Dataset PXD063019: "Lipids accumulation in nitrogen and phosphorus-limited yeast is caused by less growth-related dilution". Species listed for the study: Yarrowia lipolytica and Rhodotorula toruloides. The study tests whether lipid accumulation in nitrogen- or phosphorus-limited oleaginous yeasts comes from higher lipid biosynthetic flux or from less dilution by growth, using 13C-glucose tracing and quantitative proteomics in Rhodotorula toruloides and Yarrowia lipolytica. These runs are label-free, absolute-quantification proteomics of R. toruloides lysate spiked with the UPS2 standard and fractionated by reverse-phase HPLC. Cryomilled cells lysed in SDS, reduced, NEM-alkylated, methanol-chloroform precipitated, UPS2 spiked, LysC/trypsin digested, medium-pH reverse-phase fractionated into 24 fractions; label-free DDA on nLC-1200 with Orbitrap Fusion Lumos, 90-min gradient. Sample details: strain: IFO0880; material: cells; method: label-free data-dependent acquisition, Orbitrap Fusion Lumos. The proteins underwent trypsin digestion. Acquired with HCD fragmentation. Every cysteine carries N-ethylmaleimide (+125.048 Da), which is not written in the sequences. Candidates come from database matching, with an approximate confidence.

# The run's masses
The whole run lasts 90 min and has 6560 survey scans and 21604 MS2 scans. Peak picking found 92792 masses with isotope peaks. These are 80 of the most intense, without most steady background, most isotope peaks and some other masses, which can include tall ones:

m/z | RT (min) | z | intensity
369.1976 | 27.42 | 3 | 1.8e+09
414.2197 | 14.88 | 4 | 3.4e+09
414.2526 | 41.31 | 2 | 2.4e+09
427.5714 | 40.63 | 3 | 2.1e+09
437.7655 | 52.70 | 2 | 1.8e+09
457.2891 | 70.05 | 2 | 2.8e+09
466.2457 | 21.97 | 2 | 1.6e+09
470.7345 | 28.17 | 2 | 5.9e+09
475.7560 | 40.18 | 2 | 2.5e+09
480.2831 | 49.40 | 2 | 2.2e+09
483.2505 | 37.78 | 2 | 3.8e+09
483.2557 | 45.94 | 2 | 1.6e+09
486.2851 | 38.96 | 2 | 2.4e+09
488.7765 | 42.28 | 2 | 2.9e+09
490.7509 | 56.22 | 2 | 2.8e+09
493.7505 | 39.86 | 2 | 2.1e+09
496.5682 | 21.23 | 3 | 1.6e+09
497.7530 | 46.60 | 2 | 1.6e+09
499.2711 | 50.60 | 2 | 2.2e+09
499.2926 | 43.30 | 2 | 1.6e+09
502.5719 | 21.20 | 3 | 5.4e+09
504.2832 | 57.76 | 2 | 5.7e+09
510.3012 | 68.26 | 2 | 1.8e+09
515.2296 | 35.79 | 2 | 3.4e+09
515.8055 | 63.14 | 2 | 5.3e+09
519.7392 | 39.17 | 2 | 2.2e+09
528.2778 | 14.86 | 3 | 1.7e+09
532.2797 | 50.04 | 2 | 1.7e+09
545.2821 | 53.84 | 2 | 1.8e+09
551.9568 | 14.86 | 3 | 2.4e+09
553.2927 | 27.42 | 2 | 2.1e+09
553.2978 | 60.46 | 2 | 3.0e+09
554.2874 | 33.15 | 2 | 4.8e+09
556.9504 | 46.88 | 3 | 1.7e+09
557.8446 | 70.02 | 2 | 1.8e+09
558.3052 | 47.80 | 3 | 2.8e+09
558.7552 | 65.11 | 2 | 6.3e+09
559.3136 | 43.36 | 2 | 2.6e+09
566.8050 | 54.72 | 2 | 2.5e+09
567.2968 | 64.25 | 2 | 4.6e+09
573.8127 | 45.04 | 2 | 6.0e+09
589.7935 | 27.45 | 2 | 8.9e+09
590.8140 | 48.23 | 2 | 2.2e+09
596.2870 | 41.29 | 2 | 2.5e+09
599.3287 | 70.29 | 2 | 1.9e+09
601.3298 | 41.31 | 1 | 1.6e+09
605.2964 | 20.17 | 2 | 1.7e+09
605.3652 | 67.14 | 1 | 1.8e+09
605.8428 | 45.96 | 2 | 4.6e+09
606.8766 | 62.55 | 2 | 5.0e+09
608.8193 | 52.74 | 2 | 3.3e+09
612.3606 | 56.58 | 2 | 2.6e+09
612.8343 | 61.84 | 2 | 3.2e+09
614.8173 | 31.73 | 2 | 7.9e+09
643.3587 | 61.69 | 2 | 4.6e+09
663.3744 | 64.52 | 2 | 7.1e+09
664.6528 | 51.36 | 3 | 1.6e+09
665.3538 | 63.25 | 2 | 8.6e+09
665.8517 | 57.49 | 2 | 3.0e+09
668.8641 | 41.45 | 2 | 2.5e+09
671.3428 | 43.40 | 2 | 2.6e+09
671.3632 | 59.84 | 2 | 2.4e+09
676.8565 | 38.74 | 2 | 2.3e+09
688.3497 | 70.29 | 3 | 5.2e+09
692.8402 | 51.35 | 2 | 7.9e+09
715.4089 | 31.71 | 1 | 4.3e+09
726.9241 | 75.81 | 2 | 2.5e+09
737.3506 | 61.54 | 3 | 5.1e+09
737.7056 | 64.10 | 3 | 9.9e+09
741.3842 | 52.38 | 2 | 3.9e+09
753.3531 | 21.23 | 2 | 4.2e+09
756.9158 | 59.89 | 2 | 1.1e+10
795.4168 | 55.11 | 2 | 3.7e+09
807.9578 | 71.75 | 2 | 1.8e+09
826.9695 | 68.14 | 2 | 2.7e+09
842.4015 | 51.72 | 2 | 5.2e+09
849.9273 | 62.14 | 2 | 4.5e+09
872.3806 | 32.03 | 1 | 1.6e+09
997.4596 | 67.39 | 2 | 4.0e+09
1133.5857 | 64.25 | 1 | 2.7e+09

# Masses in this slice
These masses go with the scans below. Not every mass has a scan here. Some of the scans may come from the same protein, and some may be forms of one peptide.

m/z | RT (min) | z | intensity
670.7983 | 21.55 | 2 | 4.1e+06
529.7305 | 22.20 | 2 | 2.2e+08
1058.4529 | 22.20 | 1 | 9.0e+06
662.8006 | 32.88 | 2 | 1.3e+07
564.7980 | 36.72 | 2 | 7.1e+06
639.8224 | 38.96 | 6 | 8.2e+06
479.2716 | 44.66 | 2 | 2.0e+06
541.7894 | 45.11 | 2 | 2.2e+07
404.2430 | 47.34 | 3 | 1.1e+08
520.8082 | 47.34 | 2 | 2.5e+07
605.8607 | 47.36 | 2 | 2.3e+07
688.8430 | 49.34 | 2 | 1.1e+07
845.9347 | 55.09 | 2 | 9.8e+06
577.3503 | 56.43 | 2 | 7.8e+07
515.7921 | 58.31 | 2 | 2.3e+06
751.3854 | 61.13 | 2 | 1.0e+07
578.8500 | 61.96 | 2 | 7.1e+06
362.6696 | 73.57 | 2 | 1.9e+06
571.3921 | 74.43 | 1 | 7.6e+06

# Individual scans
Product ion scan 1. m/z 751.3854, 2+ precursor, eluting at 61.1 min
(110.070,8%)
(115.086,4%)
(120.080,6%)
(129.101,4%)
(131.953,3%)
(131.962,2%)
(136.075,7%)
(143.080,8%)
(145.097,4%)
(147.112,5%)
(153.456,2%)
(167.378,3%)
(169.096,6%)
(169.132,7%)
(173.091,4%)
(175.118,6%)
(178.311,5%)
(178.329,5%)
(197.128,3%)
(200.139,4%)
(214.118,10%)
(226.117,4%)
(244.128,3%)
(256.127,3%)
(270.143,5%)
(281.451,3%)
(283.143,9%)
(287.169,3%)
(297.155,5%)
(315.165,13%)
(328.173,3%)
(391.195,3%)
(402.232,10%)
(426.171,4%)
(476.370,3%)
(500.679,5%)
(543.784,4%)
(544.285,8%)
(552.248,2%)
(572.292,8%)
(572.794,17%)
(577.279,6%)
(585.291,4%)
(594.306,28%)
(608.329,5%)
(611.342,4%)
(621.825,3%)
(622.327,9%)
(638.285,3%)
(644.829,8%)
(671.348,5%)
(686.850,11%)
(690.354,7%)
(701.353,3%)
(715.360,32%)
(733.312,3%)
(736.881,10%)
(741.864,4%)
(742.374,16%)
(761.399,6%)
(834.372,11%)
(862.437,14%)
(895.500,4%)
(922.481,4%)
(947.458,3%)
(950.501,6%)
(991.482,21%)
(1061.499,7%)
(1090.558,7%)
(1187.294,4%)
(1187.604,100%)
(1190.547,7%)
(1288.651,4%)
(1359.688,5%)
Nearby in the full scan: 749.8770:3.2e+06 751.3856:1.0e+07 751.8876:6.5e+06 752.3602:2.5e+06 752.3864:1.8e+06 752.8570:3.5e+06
Putative peptide: AAATPVETALWTDR
ID confidence: 99%
Source protein: BY PROTMAP: gi|647395342|emb|CDR36677.1| RHTO0S02e05380g1_1 [Rhodosporidium toruloides] (FGENESH: predicted gene_8.323, A0A0K3CIY2)
What each peak is:
ion	m/z
y_1	175.118
y_3	391.195
y_4	577.279
y_5	690.354
y_6	761.399
y_7	862.437
y_8	991.482
y_9	1090.558
y_10	1187.604
y_10^2	594.306
y_11	1288.651
y_11^2	644.829
y_12	1359.688
b_2	143.080
b_3	214.118
b_4	315.165
y_10-H2O^2	585.291
y_12-H2O^2	671.348
b_4-H2O	297.155
b_7-H2O	622.327
a_2	115.086
a_4	287.169
precursor-H2O^2	742.374
internal-AT-CO	145.097
internal-PV-CO	169.132
internal-AT	173.091
internal-PV	197.128
internal-AAT-H2O	226.117
internal-AAT	244.128
internal-ATP	270.143
internal-PVETAL	611.342

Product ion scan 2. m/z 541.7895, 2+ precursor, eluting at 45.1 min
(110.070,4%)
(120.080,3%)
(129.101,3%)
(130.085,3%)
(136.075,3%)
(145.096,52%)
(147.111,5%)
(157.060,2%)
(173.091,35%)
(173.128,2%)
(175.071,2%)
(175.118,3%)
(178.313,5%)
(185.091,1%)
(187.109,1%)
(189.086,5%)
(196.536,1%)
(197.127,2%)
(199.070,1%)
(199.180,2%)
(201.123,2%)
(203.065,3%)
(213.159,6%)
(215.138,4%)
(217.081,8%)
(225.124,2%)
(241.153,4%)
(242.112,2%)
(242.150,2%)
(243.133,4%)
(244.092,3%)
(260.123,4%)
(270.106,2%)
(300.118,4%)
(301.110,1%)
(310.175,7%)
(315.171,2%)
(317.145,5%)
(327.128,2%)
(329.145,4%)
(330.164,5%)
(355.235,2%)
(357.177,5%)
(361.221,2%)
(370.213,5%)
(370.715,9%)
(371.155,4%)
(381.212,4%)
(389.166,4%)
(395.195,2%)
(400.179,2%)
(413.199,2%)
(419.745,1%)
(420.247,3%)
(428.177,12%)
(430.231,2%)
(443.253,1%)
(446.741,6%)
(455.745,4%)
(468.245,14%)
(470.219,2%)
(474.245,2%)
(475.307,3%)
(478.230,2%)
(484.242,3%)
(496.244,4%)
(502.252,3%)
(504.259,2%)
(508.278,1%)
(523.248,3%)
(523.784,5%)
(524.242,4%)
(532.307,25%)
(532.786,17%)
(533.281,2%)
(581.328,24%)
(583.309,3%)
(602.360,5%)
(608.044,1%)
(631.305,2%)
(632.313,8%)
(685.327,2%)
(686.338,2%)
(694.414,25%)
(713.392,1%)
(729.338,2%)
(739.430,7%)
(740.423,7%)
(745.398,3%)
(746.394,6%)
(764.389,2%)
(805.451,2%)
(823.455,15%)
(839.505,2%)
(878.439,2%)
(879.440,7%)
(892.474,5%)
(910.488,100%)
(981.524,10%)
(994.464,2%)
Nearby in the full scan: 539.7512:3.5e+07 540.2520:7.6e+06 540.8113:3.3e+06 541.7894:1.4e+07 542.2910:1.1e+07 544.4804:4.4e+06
Putative peptide: TASEILSAYK
ID confidence: 99%
Source protein: BY PROTMAP: gi|647395342|emb|CDR36677.1| RHTO0S02e05380g1_1 [Rhodosporidium toruloides] (FGENESH: predicted gene_8.323, A0A0K3CIY2)
What each peak is:
ion	m/z
y_1	147.111
y_2	310.175
y_3	381.212
y_4	468.245
y_5	581.328
y_6	694.414
y_7	823.455
y_8	910.488
y_8^2	455.745
y_9	981.524
b_2	173.091
b_3	260.123
b_4	389.166
b_5	502.252
y_1-H2O	129.101
y_1-NH3	130.085
y_7-H2O	805.451
y_8-H2O	892.474
y_8-H2O^2	446.741
b_3-H2O	242.112
b_4-H2O	371.155
b_5-H2O	484.242
a_2	145.096
precursor-H2O^2	532.786
precursor-NH3^2	533.281
internal-LS-CO	173.128
internal-SE-CO	189.086
internal-SE-H2O	199.070
internal-LS	201.123
internal-EI-CO	215.138
internal-SE	217.081
internal-EI-H2O	225.124
internal-EI	243.133
internal-SEI	330.164
Y immonium	136.075

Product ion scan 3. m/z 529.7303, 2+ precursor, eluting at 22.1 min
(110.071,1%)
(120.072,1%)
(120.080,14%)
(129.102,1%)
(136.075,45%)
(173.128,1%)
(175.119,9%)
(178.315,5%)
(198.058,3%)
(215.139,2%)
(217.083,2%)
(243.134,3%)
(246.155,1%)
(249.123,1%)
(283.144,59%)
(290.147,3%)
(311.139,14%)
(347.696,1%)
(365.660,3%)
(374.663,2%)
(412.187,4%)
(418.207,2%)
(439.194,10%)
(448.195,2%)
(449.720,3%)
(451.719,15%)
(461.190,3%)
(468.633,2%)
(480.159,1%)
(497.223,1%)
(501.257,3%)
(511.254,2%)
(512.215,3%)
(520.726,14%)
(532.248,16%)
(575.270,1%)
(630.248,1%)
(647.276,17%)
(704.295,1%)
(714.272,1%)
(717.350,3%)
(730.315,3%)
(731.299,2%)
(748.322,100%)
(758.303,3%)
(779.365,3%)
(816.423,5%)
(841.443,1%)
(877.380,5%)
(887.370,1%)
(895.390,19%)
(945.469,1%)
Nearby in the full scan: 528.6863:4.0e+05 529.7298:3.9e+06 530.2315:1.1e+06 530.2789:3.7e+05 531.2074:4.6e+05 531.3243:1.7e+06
Putative peptide: YFTDNQDR
ID confidence: 99%
Source protein: Nuclear segregation protein Bfr1 (FGENESH: predicted gene_11.119, A0A0K3CM39)
What each peak is:
ion	m/z
y_1	175.119
y_2	290.147
y_3	418.207
y_4	532.248
y_5	647.276
y_6	748.322
y_6^2	374.663
y_7	895.390
y_7^2	448.195
b_2	311.139
b_3	412.187
y_5-NH3	630.248
y_6-H2O	730.315
y_6-NH3	731.299
y_6-H2O^2	365.660
y_7-H2O	877.380
y_7-H2O^2	439.194
a_2	283.144
precursor-H2O^2	520.726
internal-TD	217.083
internal-FT	249.123
F immonium	120.080
Y immonium	136.075

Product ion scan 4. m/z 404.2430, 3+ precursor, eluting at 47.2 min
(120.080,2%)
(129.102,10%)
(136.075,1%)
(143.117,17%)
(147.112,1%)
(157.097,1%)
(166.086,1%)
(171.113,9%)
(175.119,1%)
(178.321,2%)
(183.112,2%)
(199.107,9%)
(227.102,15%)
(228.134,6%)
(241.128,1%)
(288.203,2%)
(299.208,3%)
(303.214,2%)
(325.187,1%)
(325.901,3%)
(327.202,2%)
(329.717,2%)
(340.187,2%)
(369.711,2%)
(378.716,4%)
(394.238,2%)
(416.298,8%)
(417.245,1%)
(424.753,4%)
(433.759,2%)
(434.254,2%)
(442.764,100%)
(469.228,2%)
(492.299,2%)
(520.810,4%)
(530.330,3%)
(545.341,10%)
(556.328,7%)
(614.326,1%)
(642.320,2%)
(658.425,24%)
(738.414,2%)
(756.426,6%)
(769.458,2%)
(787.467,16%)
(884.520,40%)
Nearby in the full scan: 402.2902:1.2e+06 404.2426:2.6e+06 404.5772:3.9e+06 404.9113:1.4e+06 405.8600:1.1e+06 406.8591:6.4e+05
Putative peptide: VAGVPELEIRK
ID confidence: 99%
Source protein: Nuclear segregation protein Bfr1 (FGENESH: predicted gene_11.119, A0A0K3CM39)
What each peak is:
ion	m/z
y_1	147.112
y_2	303.214
y_3	416.298
y_4	545.341
y_5	658.425
y_5^2	329.717
y_6	787.467
y_6^2	394.238
y_7	884.520
y_7^2	442.764
y_8^2	492.299
y_9^2	520.810
y_10^2	556.328
b_2	171.113
b_3	228.134
b_4	327.202
y_1-H2O	129.102
y_6-H2O	769.458
y_7-H2O^2	433.759
y_7-NH3^2	434.254
a_2	143.117
a_4	299.208
internal-GV	157.097
internal-PE-CO	199.107
internal-PE	227.102
internal-AGVP	325.187
internal-PEL	340.187
internal-PELE	469.228
internal-PELEIR	738.414

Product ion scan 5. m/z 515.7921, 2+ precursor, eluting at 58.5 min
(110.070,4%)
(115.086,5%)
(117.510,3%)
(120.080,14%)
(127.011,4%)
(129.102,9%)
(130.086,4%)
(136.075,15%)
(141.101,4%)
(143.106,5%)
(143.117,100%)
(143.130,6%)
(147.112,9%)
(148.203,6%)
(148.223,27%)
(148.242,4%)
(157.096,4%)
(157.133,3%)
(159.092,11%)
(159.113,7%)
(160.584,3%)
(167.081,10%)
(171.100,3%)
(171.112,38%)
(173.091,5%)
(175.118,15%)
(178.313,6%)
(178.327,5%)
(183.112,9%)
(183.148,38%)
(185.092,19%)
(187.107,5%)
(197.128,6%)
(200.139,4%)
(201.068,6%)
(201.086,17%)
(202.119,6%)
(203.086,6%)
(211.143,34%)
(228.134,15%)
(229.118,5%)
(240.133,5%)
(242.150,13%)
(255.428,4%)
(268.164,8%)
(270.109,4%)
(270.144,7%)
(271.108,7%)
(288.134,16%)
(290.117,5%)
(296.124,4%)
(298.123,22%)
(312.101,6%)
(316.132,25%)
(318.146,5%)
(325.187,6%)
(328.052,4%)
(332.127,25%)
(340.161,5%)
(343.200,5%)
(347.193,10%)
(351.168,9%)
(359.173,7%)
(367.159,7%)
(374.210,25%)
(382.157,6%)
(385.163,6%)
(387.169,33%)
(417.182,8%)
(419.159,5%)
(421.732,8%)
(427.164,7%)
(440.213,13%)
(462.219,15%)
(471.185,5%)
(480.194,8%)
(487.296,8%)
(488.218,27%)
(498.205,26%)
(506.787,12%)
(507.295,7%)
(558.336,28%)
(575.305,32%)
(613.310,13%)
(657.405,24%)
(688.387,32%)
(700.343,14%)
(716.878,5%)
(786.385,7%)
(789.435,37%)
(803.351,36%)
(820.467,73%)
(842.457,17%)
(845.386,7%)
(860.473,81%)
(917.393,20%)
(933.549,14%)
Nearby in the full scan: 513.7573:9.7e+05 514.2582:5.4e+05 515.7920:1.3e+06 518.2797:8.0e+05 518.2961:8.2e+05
Putative peptide: GIATLLDAEK
ID confidence: 99%
Source protein: V-type proton ATPase subunit G (FGENESH: predicted gene_9.102, A0A0K3CKD6)
What each peak is:
ion	m/z
y_1	147.112
y_3	347.193
y_4	462.219
y_5	575.305
y_6	688.387
y_7	789.435
y_8	860.473
b_2	171.112
b_3	242.150
b_4	343.200
y_1-H2O	129.102
y_1-NH3	130.086
y_8-H2O	842.457
y_8-H2O^2	421.732
b_4-H2O	325.187
a_2	143.117
precursor-H2O^2	506.787

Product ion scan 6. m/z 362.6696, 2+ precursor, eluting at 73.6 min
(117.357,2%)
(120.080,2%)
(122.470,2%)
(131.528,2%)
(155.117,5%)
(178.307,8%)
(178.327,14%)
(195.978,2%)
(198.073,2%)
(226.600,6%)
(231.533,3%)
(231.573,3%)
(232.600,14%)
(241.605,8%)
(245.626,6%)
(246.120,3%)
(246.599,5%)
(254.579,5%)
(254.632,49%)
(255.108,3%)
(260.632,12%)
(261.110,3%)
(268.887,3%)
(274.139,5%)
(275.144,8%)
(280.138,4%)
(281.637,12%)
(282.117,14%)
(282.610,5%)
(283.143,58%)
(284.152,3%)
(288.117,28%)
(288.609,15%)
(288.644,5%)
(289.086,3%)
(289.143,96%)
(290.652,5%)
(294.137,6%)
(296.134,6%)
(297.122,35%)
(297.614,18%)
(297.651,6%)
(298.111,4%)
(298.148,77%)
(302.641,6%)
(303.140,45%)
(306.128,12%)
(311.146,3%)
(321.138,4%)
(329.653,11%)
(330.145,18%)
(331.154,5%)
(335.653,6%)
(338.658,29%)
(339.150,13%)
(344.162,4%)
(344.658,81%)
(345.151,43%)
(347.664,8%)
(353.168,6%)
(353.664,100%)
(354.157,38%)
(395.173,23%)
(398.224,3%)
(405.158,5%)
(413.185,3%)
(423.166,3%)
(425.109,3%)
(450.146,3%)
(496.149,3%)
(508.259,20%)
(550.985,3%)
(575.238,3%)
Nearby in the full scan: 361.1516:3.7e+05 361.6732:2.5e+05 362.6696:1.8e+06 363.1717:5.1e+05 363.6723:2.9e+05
Putative peptide: unknown

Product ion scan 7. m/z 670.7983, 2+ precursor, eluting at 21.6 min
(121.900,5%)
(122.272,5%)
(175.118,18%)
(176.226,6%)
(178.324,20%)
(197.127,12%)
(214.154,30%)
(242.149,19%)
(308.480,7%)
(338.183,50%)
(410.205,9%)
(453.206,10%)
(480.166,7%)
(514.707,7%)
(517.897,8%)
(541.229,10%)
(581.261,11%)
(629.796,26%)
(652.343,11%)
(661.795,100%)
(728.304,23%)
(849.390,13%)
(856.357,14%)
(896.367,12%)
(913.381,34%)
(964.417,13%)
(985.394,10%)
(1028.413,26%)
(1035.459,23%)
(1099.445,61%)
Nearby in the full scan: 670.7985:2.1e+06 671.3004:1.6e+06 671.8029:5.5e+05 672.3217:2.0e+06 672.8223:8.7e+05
Putative peptide: QLADGQM[Oxidation]QDYR
ID confidence: 99%
Source protein: FGENESH: predicted gene_7.252 protein (FGENESH: predicted gene_7.252, A0A0K3CLC9)
What each peak is:
ion	m/z
y_1	175.118
y_2	338.183
y_3	453.206
y_4	581.261
y_5	728.304
y_6	856.357
y_7	913.381
y_8	1028.413
y_8^2	514.707
y_9	1099.445
b_2	242.149
b_4-H2O	410.205
b_9-H2O	985.394
a_2	214.154
precursor-H2O^2	661.795

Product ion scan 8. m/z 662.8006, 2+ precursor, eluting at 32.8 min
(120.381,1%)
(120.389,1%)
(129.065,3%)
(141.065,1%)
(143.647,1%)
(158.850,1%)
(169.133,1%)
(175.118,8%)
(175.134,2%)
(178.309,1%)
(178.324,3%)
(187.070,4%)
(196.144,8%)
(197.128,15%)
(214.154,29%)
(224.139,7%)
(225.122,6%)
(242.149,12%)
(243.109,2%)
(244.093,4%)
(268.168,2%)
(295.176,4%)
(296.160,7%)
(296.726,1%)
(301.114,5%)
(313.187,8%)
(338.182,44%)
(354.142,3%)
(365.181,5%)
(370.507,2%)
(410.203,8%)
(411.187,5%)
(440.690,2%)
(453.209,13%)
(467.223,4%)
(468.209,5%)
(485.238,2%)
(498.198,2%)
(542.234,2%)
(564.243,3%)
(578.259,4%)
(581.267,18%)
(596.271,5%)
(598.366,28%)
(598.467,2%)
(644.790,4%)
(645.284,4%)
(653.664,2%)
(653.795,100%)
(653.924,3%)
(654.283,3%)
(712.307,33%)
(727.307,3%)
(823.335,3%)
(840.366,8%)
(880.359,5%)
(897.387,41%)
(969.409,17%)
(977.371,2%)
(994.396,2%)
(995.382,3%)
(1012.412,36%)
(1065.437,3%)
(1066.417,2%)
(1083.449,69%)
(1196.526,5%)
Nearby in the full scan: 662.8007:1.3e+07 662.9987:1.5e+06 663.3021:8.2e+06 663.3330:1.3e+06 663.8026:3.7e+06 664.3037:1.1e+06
Compared with scan 7, the neutral mass is about 16.00 Da lighter. Shared peaks include scan 7's b_2, y_1, y_2, y_3 and y_4. Shifted by that mass: that scan's y_5 to 712.307, y_6 to 840.366, y_7 to 897.387, y_8 to 1012.412, y_9 to 1083.449.
Putative peptide: QLADGQMQDYR
ID confidence: 99%
Source protein: FGENESH: predicted gene_7.252 protein (FGENESH: predicted gene_7.252, A0A0K3CLC9)
What each peak is:
ion	m/z
y_1	175.118
y_2	338.182
y_3	453.209
y_4	581.267
y_5	712.307
y_6	840.366
y_7	897.387
y_8	1012.412
y_9	1083.449
y_9^2	542.234
y_10	1196.526
b_2	242.149
b_3	313.187
b_5	485.238
y_4-NH3	564.243
y_6-NH3	823.335
y_7-NH3	880.359
y_8-H2O	994.396
y_8-NH3	995.382
y_8-NH3^2	498.198
y_9-H2O	1065.437
y_9-NH3	1066.417
b_2-H2O	224.139
b_2-NH3	225.122
b_3-H2O	295.176
b_3-NH3	296.160
b_4-H2O	410.203
b_4-NH3	411.187
b_5-H2O	467.223
b_5-NH3	468.209
b_6-NH3	596.271
b_7-NH3	727.307
b_9-H2O	969.409
a_2	214.154
precursor-H2O^2	653.795
precursor-NH3^2	654.283
internal-AD	187.070
internal-QD	244.093
internal-DGQ	301.114

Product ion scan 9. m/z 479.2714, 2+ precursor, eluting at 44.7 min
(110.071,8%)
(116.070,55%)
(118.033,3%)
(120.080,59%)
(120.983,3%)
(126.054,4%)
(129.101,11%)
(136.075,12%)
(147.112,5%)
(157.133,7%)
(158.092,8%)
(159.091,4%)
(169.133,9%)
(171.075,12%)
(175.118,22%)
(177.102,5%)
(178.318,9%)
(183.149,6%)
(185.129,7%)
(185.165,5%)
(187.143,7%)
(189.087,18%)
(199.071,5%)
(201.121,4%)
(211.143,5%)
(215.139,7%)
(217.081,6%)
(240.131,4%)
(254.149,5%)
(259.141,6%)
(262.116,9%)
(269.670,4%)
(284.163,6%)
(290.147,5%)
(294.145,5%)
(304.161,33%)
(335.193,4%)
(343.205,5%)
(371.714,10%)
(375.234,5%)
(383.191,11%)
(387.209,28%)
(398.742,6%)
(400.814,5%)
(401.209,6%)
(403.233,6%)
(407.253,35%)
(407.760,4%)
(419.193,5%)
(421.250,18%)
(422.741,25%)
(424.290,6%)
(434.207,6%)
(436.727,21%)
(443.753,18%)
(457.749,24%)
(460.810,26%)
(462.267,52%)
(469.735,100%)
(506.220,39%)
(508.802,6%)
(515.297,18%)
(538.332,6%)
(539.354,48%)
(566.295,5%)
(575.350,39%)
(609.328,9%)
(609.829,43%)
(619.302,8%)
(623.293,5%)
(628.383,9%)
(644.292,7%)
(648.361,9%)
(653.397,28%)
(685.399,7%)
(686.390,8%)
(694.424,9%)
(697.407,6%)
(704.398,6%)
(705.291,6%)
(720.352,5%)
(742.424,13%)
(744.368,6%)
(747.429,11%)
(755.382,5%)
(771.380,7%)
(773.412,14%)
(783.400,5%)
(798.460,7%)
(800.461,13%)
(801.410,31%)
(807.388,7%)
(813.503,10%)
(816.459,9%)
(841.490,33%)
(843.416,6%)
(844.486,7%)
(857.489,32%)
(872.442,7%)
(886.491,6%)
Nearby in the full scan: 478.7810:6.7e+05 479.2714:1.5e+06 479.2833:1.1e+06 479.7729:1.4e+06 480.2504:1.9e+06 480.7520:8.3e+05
Putative peptide: ALS[Dehydrated]EISSLR
ID confidence: 65%
Other candidates: ALSE[Dehydrated]ISSLR (25%)
Localization is not certain.
Source protein: Nuclear segregation protein Bfr1 (FGENESH: predicted gene_11.119, A0A0K3CM39)
What each peak is for the leading candidate:
ion	m/z
y_1	175.118
y_3	375.234
y_4	462.267
y_5	575.350
y_6	704.398
y_7	773.412
y_7^2	387.209
y_8	886.491
y_8^2	443.753
b_2	185.129
b_3	254.149
b_4	383.191
y_1-NH3	158.092
y_6-H2O	686.390
a_2	157.133

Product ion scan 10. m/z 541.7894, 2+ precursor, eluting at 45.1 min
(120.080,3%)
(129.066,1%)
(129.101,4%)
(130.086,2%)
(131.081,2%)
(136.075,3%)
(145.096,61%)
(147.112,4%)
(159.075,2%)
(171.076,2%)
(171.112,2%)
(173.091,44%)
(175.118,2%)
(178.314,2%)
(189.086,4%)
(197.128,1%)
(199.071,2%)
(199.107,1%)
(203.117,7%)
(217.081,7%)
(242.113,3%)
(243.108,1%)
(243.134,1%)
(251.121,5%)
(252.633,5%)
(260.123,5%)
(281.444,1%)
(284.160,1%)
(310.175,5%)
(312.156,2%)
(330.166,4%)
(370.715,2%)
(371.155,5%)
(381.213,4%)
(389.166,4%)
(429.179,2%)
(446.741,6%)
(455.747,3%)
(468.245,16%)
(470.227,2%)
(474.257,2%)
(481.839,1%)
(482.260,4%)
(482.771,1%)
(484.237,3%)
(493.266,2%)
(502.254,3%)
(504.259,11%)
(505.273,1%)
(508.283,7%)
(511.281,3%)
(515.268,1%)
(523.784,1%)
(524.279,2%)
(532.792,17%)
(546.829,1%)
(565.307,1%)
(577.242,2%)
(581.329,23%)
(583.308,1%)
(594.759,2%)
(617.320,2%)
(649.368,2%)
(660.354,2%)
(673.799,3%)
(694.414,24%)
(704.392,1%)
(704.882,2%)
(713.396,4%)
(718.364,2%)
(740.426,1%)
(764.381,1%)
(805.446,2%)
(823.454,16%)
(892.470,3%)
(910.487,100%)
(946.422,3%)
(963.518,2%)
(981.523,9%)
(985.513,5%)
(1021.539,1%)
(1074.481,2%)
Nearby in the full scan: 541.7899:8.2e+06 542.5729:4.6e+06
Same precursor as scan 2 and at about the same time. Recurring here: scan 2's y_3, y_4, y_5, y_6, y_7, y_8, y_8^2 and y_9.
Putative peptide: TASEILSAYK
ID confidence: 99%
Source protein: BY PROTMAP: gi|647395342|emb|CDR36677.1| RHTO0S02e05380g1_1 [Rhodosporidium toruloides] (FGENESH: predicted gene_8.323, A0A0K3CIY2)
What each peak is:
ion	m/z
y_1	147.112
y_2	310.175
y_3	381.213
y_4	468.245
y_5	581.329
y_6	694.414
y_7	823.454
y_8	910.487
y_8^2	455.747
y_9	981.523
b_2	173.091
b_3	260.123
b_4	389.166
b_5	502.254
y_1-H2O	129.101
y_1-NH3	130.086
y_7-H2O	805.446
y_8-H2O	892.470
y_8-H2O^2	446.741
y_9-H2O	963.518
y_9-H2O^2	482.260
b_3-H2O	242.113
b_4-H2O	371.155
b_5-H2O	484.237
a_2	145.096
a_5	474.257
internal-AS-CO	131.081
internal-AS	159.075
internal-SE-CO	189.086
internal-SE-H2O	199.071
internal-SE	217.081
internal-EI	243.134
internal-SEI-H2O	312.156
internal-SEI	330.166
Y immonium	136.075

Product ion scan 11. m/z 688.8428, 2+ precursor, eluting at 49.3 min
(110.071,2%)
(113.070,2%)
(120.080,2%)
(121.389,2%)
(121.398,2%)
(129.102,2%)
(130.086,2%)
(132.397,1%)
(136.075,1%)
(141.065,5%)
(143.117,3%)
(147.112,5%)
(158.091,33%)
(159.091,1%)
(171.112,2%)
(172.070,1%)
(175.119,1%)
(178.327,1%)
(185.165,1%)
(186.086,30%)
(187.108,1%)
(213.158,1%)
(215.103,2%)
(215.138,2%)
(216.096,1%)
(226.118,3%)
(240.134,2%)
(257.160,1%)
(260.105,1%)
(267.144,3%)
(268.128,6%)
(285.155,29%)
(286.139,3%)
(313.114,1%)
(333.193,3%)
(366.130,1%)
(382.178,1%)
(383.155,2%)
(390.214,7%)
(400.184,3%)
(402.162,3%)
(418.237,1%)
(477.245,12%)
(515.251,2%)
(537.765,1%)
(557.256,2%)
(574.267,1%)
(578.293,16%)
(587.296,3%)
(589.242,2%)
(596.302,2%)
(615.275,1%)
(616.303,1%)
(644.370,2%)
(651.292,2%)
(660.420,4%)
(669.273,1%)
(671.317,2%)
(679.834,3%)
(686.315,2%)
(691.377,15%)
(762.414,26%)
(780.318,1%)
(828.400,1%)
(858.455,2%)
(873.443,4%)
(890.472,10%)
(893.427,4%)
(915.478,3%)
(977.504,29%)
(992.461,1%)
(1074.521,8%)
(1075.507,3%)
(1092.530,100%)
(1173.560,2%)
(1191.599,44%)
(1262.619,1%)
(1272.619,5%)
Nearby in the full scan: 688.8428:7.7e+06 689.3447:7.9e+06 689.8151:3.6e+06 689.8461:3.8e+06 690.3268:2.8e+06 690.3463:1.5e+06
Putative peptide: NAVDSQALTSGWK
ID confidence: 99%
Source protein: BY PROTMAP: gi|647395342|emb|CDR36677.1| RHTO0S02e05380g1_1 [Rhodosporidium toruloides] (FGENESH: predicted gene_8.323, A0A0K3CIY2)
What each peak is:
ion	m/z
y_1	147.112
y_2	333.193
y_3	390.214
y_4	477.245
y_5	578.293
y_6	691.377
y_7	762.414
y_8	890.472
y_9	977.504
y_10	1092.530
y_11	1191.599
y_11^2	596.302
b_2	186.086
b_3	285.155
b_4	400.184
b_6	615.275
b_7	686.315
y_1-H2O	129.102
y_1-NH3	130.086
y_8-NH3	873.443
y_10-H2O	1074.521
y_10-NH3	1075.507
y_10-H2O^2	537.765
y_11-H2O^2	587.296
b_3-H2O	267.144
b_3-NH3	268.128
b_4-NH3	383.155
a_2	158.091
a_3	257.160
precursor-H2O^2	679.834
internal-AV-CO	143.117
internal-AV	171.112
internal-VD-CO	187.108
internal-VD	215.103
internal-LT	215.138
internal-SQ	216.096
internal-AVD	286.139
internal-DSQA	402.162
W immonium	159.091

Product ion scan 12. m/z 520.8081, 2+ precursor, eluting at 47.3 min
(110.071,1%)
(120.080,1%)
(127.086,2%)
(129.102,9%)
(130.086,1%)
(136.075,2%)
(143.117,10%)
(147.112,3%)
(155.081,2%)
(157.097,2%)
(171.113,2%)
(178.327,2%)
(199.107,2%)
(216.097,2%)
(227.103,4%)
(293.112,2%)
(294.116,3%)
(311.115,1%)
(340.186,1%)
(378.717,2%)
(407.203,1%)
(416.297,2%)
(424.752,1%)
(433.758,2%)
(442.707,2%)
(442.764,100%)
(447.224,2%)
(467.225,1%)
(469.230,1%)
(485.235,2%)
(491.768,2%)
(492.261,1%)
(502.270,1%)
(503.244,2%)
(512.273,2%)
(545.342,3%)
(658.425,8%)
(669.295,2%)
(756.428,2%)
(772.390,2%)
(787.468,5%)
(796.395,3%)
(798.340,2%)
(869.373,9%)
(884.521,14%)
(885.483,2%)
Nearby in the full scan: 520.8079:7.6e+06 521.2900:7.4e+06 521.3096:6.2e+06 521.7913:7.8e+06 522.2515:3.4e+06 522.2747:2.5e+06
Relative to scan 4, this peptide measures about 170.11 Da lighter. The two peak together, so the shorter may have broken off the longer in the ion source. Recurring here: that scan's y_1, y_3, y_4, y_5, y_6, y_7 and y_7^2. Shifted by that mass: scan 4's b_4 to 157.097 (b_2 here).
Putative peptide: GVPELEIRK
ID confidence: 99%
Source protein: Nuclear segregation protein Bfr1 (FGENESH: predicted gene_11.119, A0A0K3CM39)
What each peak is:
ion	m/z
y_1	147.112
y_3	416.297
y_4	545.342
y_5	658.425
y_6	787.468
y_7	884.521
y_7^2	442.764
b_2	157.097
y_1-NH3	130.086
y_7-H2O^2	433.758
a_2	129.102
internal-PE-CO	199.107
internal-PE	227.103
internal-PEL	340.186
internal-PELE	469.230

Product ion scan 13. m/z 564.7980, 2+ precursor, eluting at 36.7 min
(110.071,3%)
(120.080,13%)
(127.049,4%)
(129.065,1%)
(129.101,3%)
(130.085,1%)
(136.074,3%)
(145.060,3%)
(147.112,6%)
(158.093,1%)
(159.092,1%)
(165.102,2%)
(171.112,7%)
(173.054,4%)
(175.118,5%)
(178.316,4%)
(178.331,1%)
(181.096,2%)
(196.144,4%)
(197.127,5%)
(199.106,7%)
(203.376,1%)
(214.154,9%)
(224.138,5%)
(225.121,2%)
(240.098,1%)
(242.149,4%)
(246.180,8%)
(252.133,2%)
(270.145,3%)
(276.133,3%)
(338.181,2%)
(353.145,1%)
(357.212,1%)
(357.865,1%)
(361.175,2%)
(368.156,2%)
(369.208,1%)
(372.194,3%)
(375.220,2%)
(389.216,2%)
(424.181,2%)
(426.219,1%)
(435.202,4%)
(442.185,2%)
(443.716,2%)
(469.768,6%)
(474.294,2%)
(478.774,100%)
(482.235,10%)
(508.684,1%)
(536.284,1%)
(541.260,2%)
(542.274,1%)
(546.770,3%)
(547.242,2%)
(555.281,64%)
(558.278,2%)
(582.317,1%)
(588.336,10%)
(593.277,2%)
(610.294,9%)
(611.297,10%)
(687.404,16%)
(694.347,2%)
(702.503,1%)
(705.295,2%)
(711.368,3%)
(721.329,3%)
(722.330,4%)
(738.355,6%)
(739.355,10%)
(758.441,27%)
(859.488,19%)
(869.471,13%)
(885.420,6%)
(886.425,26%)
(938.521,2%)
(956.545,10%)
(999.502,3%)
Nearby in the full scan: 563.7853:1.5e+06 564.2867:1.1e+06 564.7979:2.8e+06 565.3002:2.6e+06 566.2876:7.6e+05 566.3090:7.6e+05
Putative peptide: GDPTAVNVEVK
ID confidence: 99%
Source protein: Nuclear segregation protein Bfr1 (FGENESH: predicted gene_11.119, A0A0K3CM39)
What each peak is:
ion	m/z
y_1	147.112
y_2	246.180
y_3	375.220
y_4	474.294
y_5	588.336
y_6	687.404
y_7	758.441
y_8	859.488
y_9	956.545
y_9^2	478.774
y_10^2	536.284
b_2	173.054
b_5	442.185
b_6	541.260
y_1-H2O	129.101
y_1-NH3	130.085
y_3-H2O	357.212
y_9-H2O	938.521
y_9-H2O^2	469.768
b_4-H2O	353.145
b_5-H2O	424.181
a_2	145.060
internal-AV	171.112
internal-PT-H2O	181.096
internal-PT	199.106
internal-PTA-H2O	252.133
internal-PTA	270.145

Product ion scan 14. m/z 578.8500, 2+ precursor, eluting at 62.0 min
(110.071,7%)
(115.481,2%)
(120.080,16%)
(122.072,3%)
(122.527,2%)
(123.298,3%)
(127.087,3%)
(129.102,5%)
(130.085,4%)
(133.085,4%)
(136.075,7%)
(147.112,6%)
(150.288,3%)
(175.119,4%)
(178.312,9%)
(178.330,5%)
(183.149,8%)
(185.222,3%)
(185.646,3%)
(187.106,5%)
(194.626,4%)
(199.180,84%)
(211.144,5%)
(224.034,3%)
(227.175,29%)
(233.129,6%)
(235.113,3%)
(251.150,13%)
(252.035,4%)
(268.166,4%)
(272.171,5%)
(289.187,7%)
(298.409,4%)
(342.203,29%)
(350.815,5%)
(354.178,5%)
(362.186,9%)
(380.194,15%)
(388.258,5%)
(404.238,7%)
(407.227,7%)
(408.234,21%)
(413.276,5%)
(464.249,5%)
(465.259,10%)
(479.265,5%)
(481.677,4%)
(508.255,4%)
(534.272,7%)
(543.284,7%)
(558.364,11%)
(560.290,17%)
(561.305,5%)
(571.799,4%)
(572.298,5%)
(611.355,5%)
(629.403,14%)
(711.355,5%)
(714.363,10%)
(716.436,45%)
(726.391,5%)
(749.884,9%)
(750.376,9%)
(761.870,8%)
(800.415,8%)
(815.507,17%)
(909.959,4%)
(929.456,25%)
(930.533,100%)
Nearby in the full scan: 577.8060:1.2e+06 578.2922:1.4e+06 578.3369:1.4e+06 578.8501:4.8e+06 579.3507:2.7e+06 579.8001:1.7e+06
Putative peptide: LIDVSAGLVAAK
ID confidence: 99%
Source protein: BY PROTMAP: gi|472584991|gb|EMS22566.1| acyl-CoA thioesteraes 11 [Rhodosporidium toruloides NP11] gi|647400872|emb|CDR46707.1| RHTO0S13e00452g1_1 [Rhodosporidium toruloides] (FGENESH: predicted gene_3.261, A0A0K3C8A7)
What each peak is:
ion	m/z
y_1	147.112
y_3	289.187
y_4	388.258
y_6	558.364
y_7	629.403
y_8	716.436
y_9	815.507
y_10	930.533
b_2	227.175
b_3	342.203
y_1-H2O	129.102
y_1-NH3	130.085
a_2	199.180

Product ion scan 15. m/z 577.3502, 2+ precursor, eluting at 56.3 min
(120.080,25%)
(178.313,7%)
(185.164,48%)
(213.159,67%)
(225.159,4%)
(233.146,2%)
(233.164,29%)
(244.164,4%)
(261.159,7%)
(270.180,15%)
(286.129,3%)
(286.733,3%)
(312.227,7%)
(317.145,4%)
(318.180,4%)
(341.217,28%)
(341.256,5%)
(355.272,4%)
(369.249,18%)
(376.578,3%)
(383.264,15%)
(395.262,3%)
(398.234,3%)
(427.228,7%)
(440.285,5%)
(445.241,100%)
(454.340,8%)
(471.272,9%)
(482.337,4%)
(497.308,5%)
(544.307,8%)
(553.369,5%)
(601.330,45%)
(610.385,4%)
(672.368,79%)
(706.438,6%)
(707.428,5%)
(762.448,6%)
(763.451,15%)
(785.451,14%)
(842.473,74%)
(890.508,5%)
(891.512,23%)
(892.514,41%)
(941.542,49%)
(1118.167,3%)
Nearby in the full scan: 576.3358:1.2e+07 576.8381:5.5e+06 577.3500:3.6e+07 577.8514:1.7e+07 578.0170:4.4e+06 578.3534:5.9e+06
Putative peptide: VLVGIAGVPGSGK
ID confidence: 99%
Source protein: BY PROTMAP: gi|472588370|gb|EMS25842.1| kinase-related protein [Rhodosporidium toruloides NP11] gi|647396161|emb|CDR38184.1| RHTO0S03e05314g1_1 [Rhodosporidium toruloides] (FGENESH: predicted gene_1.648, A0A0K3C863)
What each peak is:
ion	m/z
y_5	445.241
y_6	544.307
y_7	601.330
y_8	672.368
y_9	785.451
y_10	842.473
y_11	941.542
y_11^2	471.272
b_2	213.159
b_3	312.227
b_4	369.249
b_5	482.337
b_6	553.369
b_7	610.385
y_5-H2O	427.228
a_2	185.164
a_4	341.256
a_5	454.340
internal-LVG	270.180
internal-LVGI	383.264
Likely interfering peptide: FLGAGPPGLPPK (2+, m/z 575.83): y_2 244.164, b_2 261.159, b_3 318.180, y_3 341.217, y_8 762.448, y_10 890.508

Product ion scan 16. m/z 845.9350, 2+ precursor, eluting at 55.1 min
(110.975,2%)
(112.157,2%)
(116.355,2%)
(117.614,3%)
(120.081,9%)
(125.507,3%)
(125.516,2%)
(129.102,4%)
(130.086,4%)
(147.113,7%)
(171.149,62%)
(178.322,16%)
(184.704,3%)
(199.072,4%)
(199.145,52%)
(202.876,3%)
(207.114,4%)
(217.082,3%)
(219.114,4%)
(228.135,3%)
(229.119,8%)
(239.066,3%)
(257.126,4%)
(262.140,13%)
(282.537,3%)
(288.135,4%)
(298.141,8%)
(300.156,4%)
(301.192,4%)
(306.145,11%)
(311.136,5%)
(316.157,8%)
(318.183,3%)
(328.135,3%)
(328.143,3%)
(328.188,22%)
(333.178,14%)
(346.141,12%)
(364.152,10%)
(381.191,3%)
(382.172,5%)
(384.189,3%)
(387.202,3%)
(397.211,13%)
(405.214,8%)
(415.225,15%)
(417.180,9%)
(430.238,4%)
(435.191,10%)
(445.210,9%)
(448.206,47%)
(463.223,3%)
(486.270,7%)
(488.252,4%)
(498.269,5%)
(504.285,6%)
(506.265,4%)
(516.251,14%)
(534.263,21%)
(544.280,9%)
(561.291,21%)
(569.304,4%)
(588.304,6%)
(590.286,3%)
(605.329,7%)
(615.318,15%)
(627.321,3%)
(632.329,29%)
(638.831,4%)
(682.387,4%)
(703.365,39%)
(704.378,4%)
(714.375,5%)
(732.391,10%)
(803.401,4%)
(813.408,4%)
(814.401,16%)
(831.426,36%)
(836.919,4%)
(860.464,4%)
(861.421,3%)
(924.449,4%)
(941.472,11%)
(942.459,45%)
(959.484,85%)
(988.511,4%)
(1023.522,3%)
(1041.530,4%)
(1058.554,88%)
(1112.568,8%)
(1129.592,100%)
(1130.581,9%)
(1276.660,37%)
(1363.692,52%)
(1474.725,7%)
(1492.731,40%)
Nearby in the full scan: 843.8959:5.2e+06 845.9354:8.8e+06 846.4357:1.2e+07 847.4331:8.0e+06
Putative peptide: VVESFAVQQAAIDADK
ID confidence: 99%
Source protein: Nuclear segregation protein Bfr1 (FGENESH: predicted gene_11.119, A0A0K3CM39)
What each peak is:
ion	m/z
y_1	147.113
y_2	262.140
y_3	333.178
y_4	448.206
y_5	561.291
y_6	632.329
y_7	703.365
y_8	831.426
y_9	959.484
y_10	1058.554
y_11	1129.592
y_12	1276.660
y_12^2	638.831
y_13	1363.692
y_14	1492.731
b_2	199.145
b_3	328.188
b_4	415.225
b_7	732.391
b_8	860.464
b_9	988.511
b_11	1130.581
y_1-H2O	129.102
y_1-NH3	130.086
y_8-H2O	813.408
y_8-NH3	814.401
y_9-H2O	941.472
y_9-NH3	942.459
y_14-H2O	1474.725
b_4-H2O	397.211
b_5-H2O	544.280
b_6-H2O	615.318
b_10-H2O	1041.530
b_11-H2O	1112.568
a_2	171.149
internal-ES-H2O	199.072
internal-ES	217.082
internal-FA	219.114
internal-VQ	228.135
internal-VE	229.119
internal-QQ	257.126
internal-SFA-H2O	288.135
internal-AID	300.156
internal-SFA	306.145
internal-FAV	318.183
internal-ESF-H2O	346.141
internal-ESF	364.152
internal-SFAV	405.214
internal-ESFA	435.191
internal-VESF	463.223
F immonium	120.081

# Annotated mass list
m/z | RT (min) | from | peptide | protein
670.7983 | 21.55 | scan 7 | QLADGQM[Oxidation]QDYR | FGENESH: predicted gene_7.252 protein (A0A0K3CLC9)
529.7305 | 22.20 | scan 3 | YFTDNQDR | Nuclear segregation protein Bfr1 (A0A0K3CM39)
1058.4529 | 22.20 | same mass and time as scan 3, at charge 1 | YFTDNQDR | Nuclear segregation protein Bfr1 (A0A0K3CM39)
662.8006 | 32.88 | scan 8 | QLADGQMQDYR | FGENESH: predicted gene_7.252 protein (A0A0K3CLC9)
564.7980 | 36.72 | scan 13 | GDPTAVNVEVK | Nuclear segregation protein Bfr1 (A0A0K3CM39)
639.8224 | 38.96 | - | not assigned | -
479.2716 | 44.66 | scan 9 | ALS[Dehydrated]EISSLR (site uncertain) | Nuclear segregation protein Bfr1 (A0A0K3CM39)
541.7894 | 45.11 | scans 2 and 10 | TASEILSAYK | BY PROTMAP: gi|647395342|emb|CDR36677.1| RHTO0S02e05380g1_1 [Rhodosporidium toruloides] (A0A0K3CIY2)
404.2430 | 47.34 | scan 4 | VAGVPELEIRK | Nuclear segregation protein Bfr1 (A0A0K3CM39)
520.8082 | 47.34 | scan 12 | GVPELEIRK | Nuclear segregation protein Bfr1 (A0A0K3CM39)
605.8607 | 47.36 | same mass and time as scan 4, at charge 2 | VAGVPELEIRK | Nuclear segregation protein Bfr1 (A0A0K3CM39)
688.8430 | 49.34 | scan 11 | NAVDSQALTSGWK | BY PROTMAP: gi|647395342|emb|CDR36677.1| RHTO0S02e05380g1_1 [Rhodosporidium toruloides] (A0A0K3CIY2)
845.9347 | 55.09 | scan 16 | VVESFAVQQAAIDADK | Nuclear segregation protein Bfr1 (A0A0K3CM39)
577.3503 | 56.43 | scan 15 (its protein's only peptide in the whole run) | VLVGIAGVPGSGK | BY PROTMAP: gi|472588370|gb|EMS25842.1| kinase-related protein [Rhodosporidium toruloides NP11] gi|647396161|emb|CDR38184.1| RHTO0S03e05314g1_1 [Rhodosporidium toruloides] (A0A0K3C863) (rests on one peptide)
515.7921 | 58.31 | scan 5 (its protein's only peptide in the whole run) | GIATLLDAEK | V-type proton ATPase subunit G (A0A0K3CKD6) (rests on one peptide)
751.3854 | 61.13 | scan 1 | AAATPVETALWTDR | BY PROTMAP: gi|647395342|emb|CDR36677.1| RHTO0S02e05380g1_1 [Rhodosporidium toruloides] (A0A0K3CIY2)
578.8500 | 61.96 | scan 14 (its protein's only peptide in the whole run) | LIDVSAGLVAAK | BY PROTMAP: gi|472584991|gb|EMS22566.1| acyl-CoA thioesteraes 11 [Rhodosporidium toruloides NP11] gi|647400872|emb|CDR46707.1| RHTO0S13e00452g1_1 [Rhodosporidium toruloides] (A0A0K3C8A7) (rests on one peptide)
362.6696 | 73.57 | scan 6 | not assigned | -
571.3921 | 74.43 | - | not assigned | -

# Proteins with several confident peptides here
- Scans 1, 2, 10 and 11: 3 peptides of BY PROTMAP: gi|647395342|emb|CDR36677.1| RHTO0S02e05380g1_1 [Rhodosporidium toruloides] (FGENESH: predicted gene_8.323, A0A0K3CIY2). These scans cover residues 261-274, 402-414 and 853-862 of its 936 residues.
- Scans 3, 4, 9, 12, 13 and 16: 6 peptides of Nuclear segregation protein Bfr1 (FGENESH: predicted gene_11.119, A0A0K3CM39). These scans cover residues 38-48, 183-191, 196-211, 371-381 and 473-480 of its 560 residues.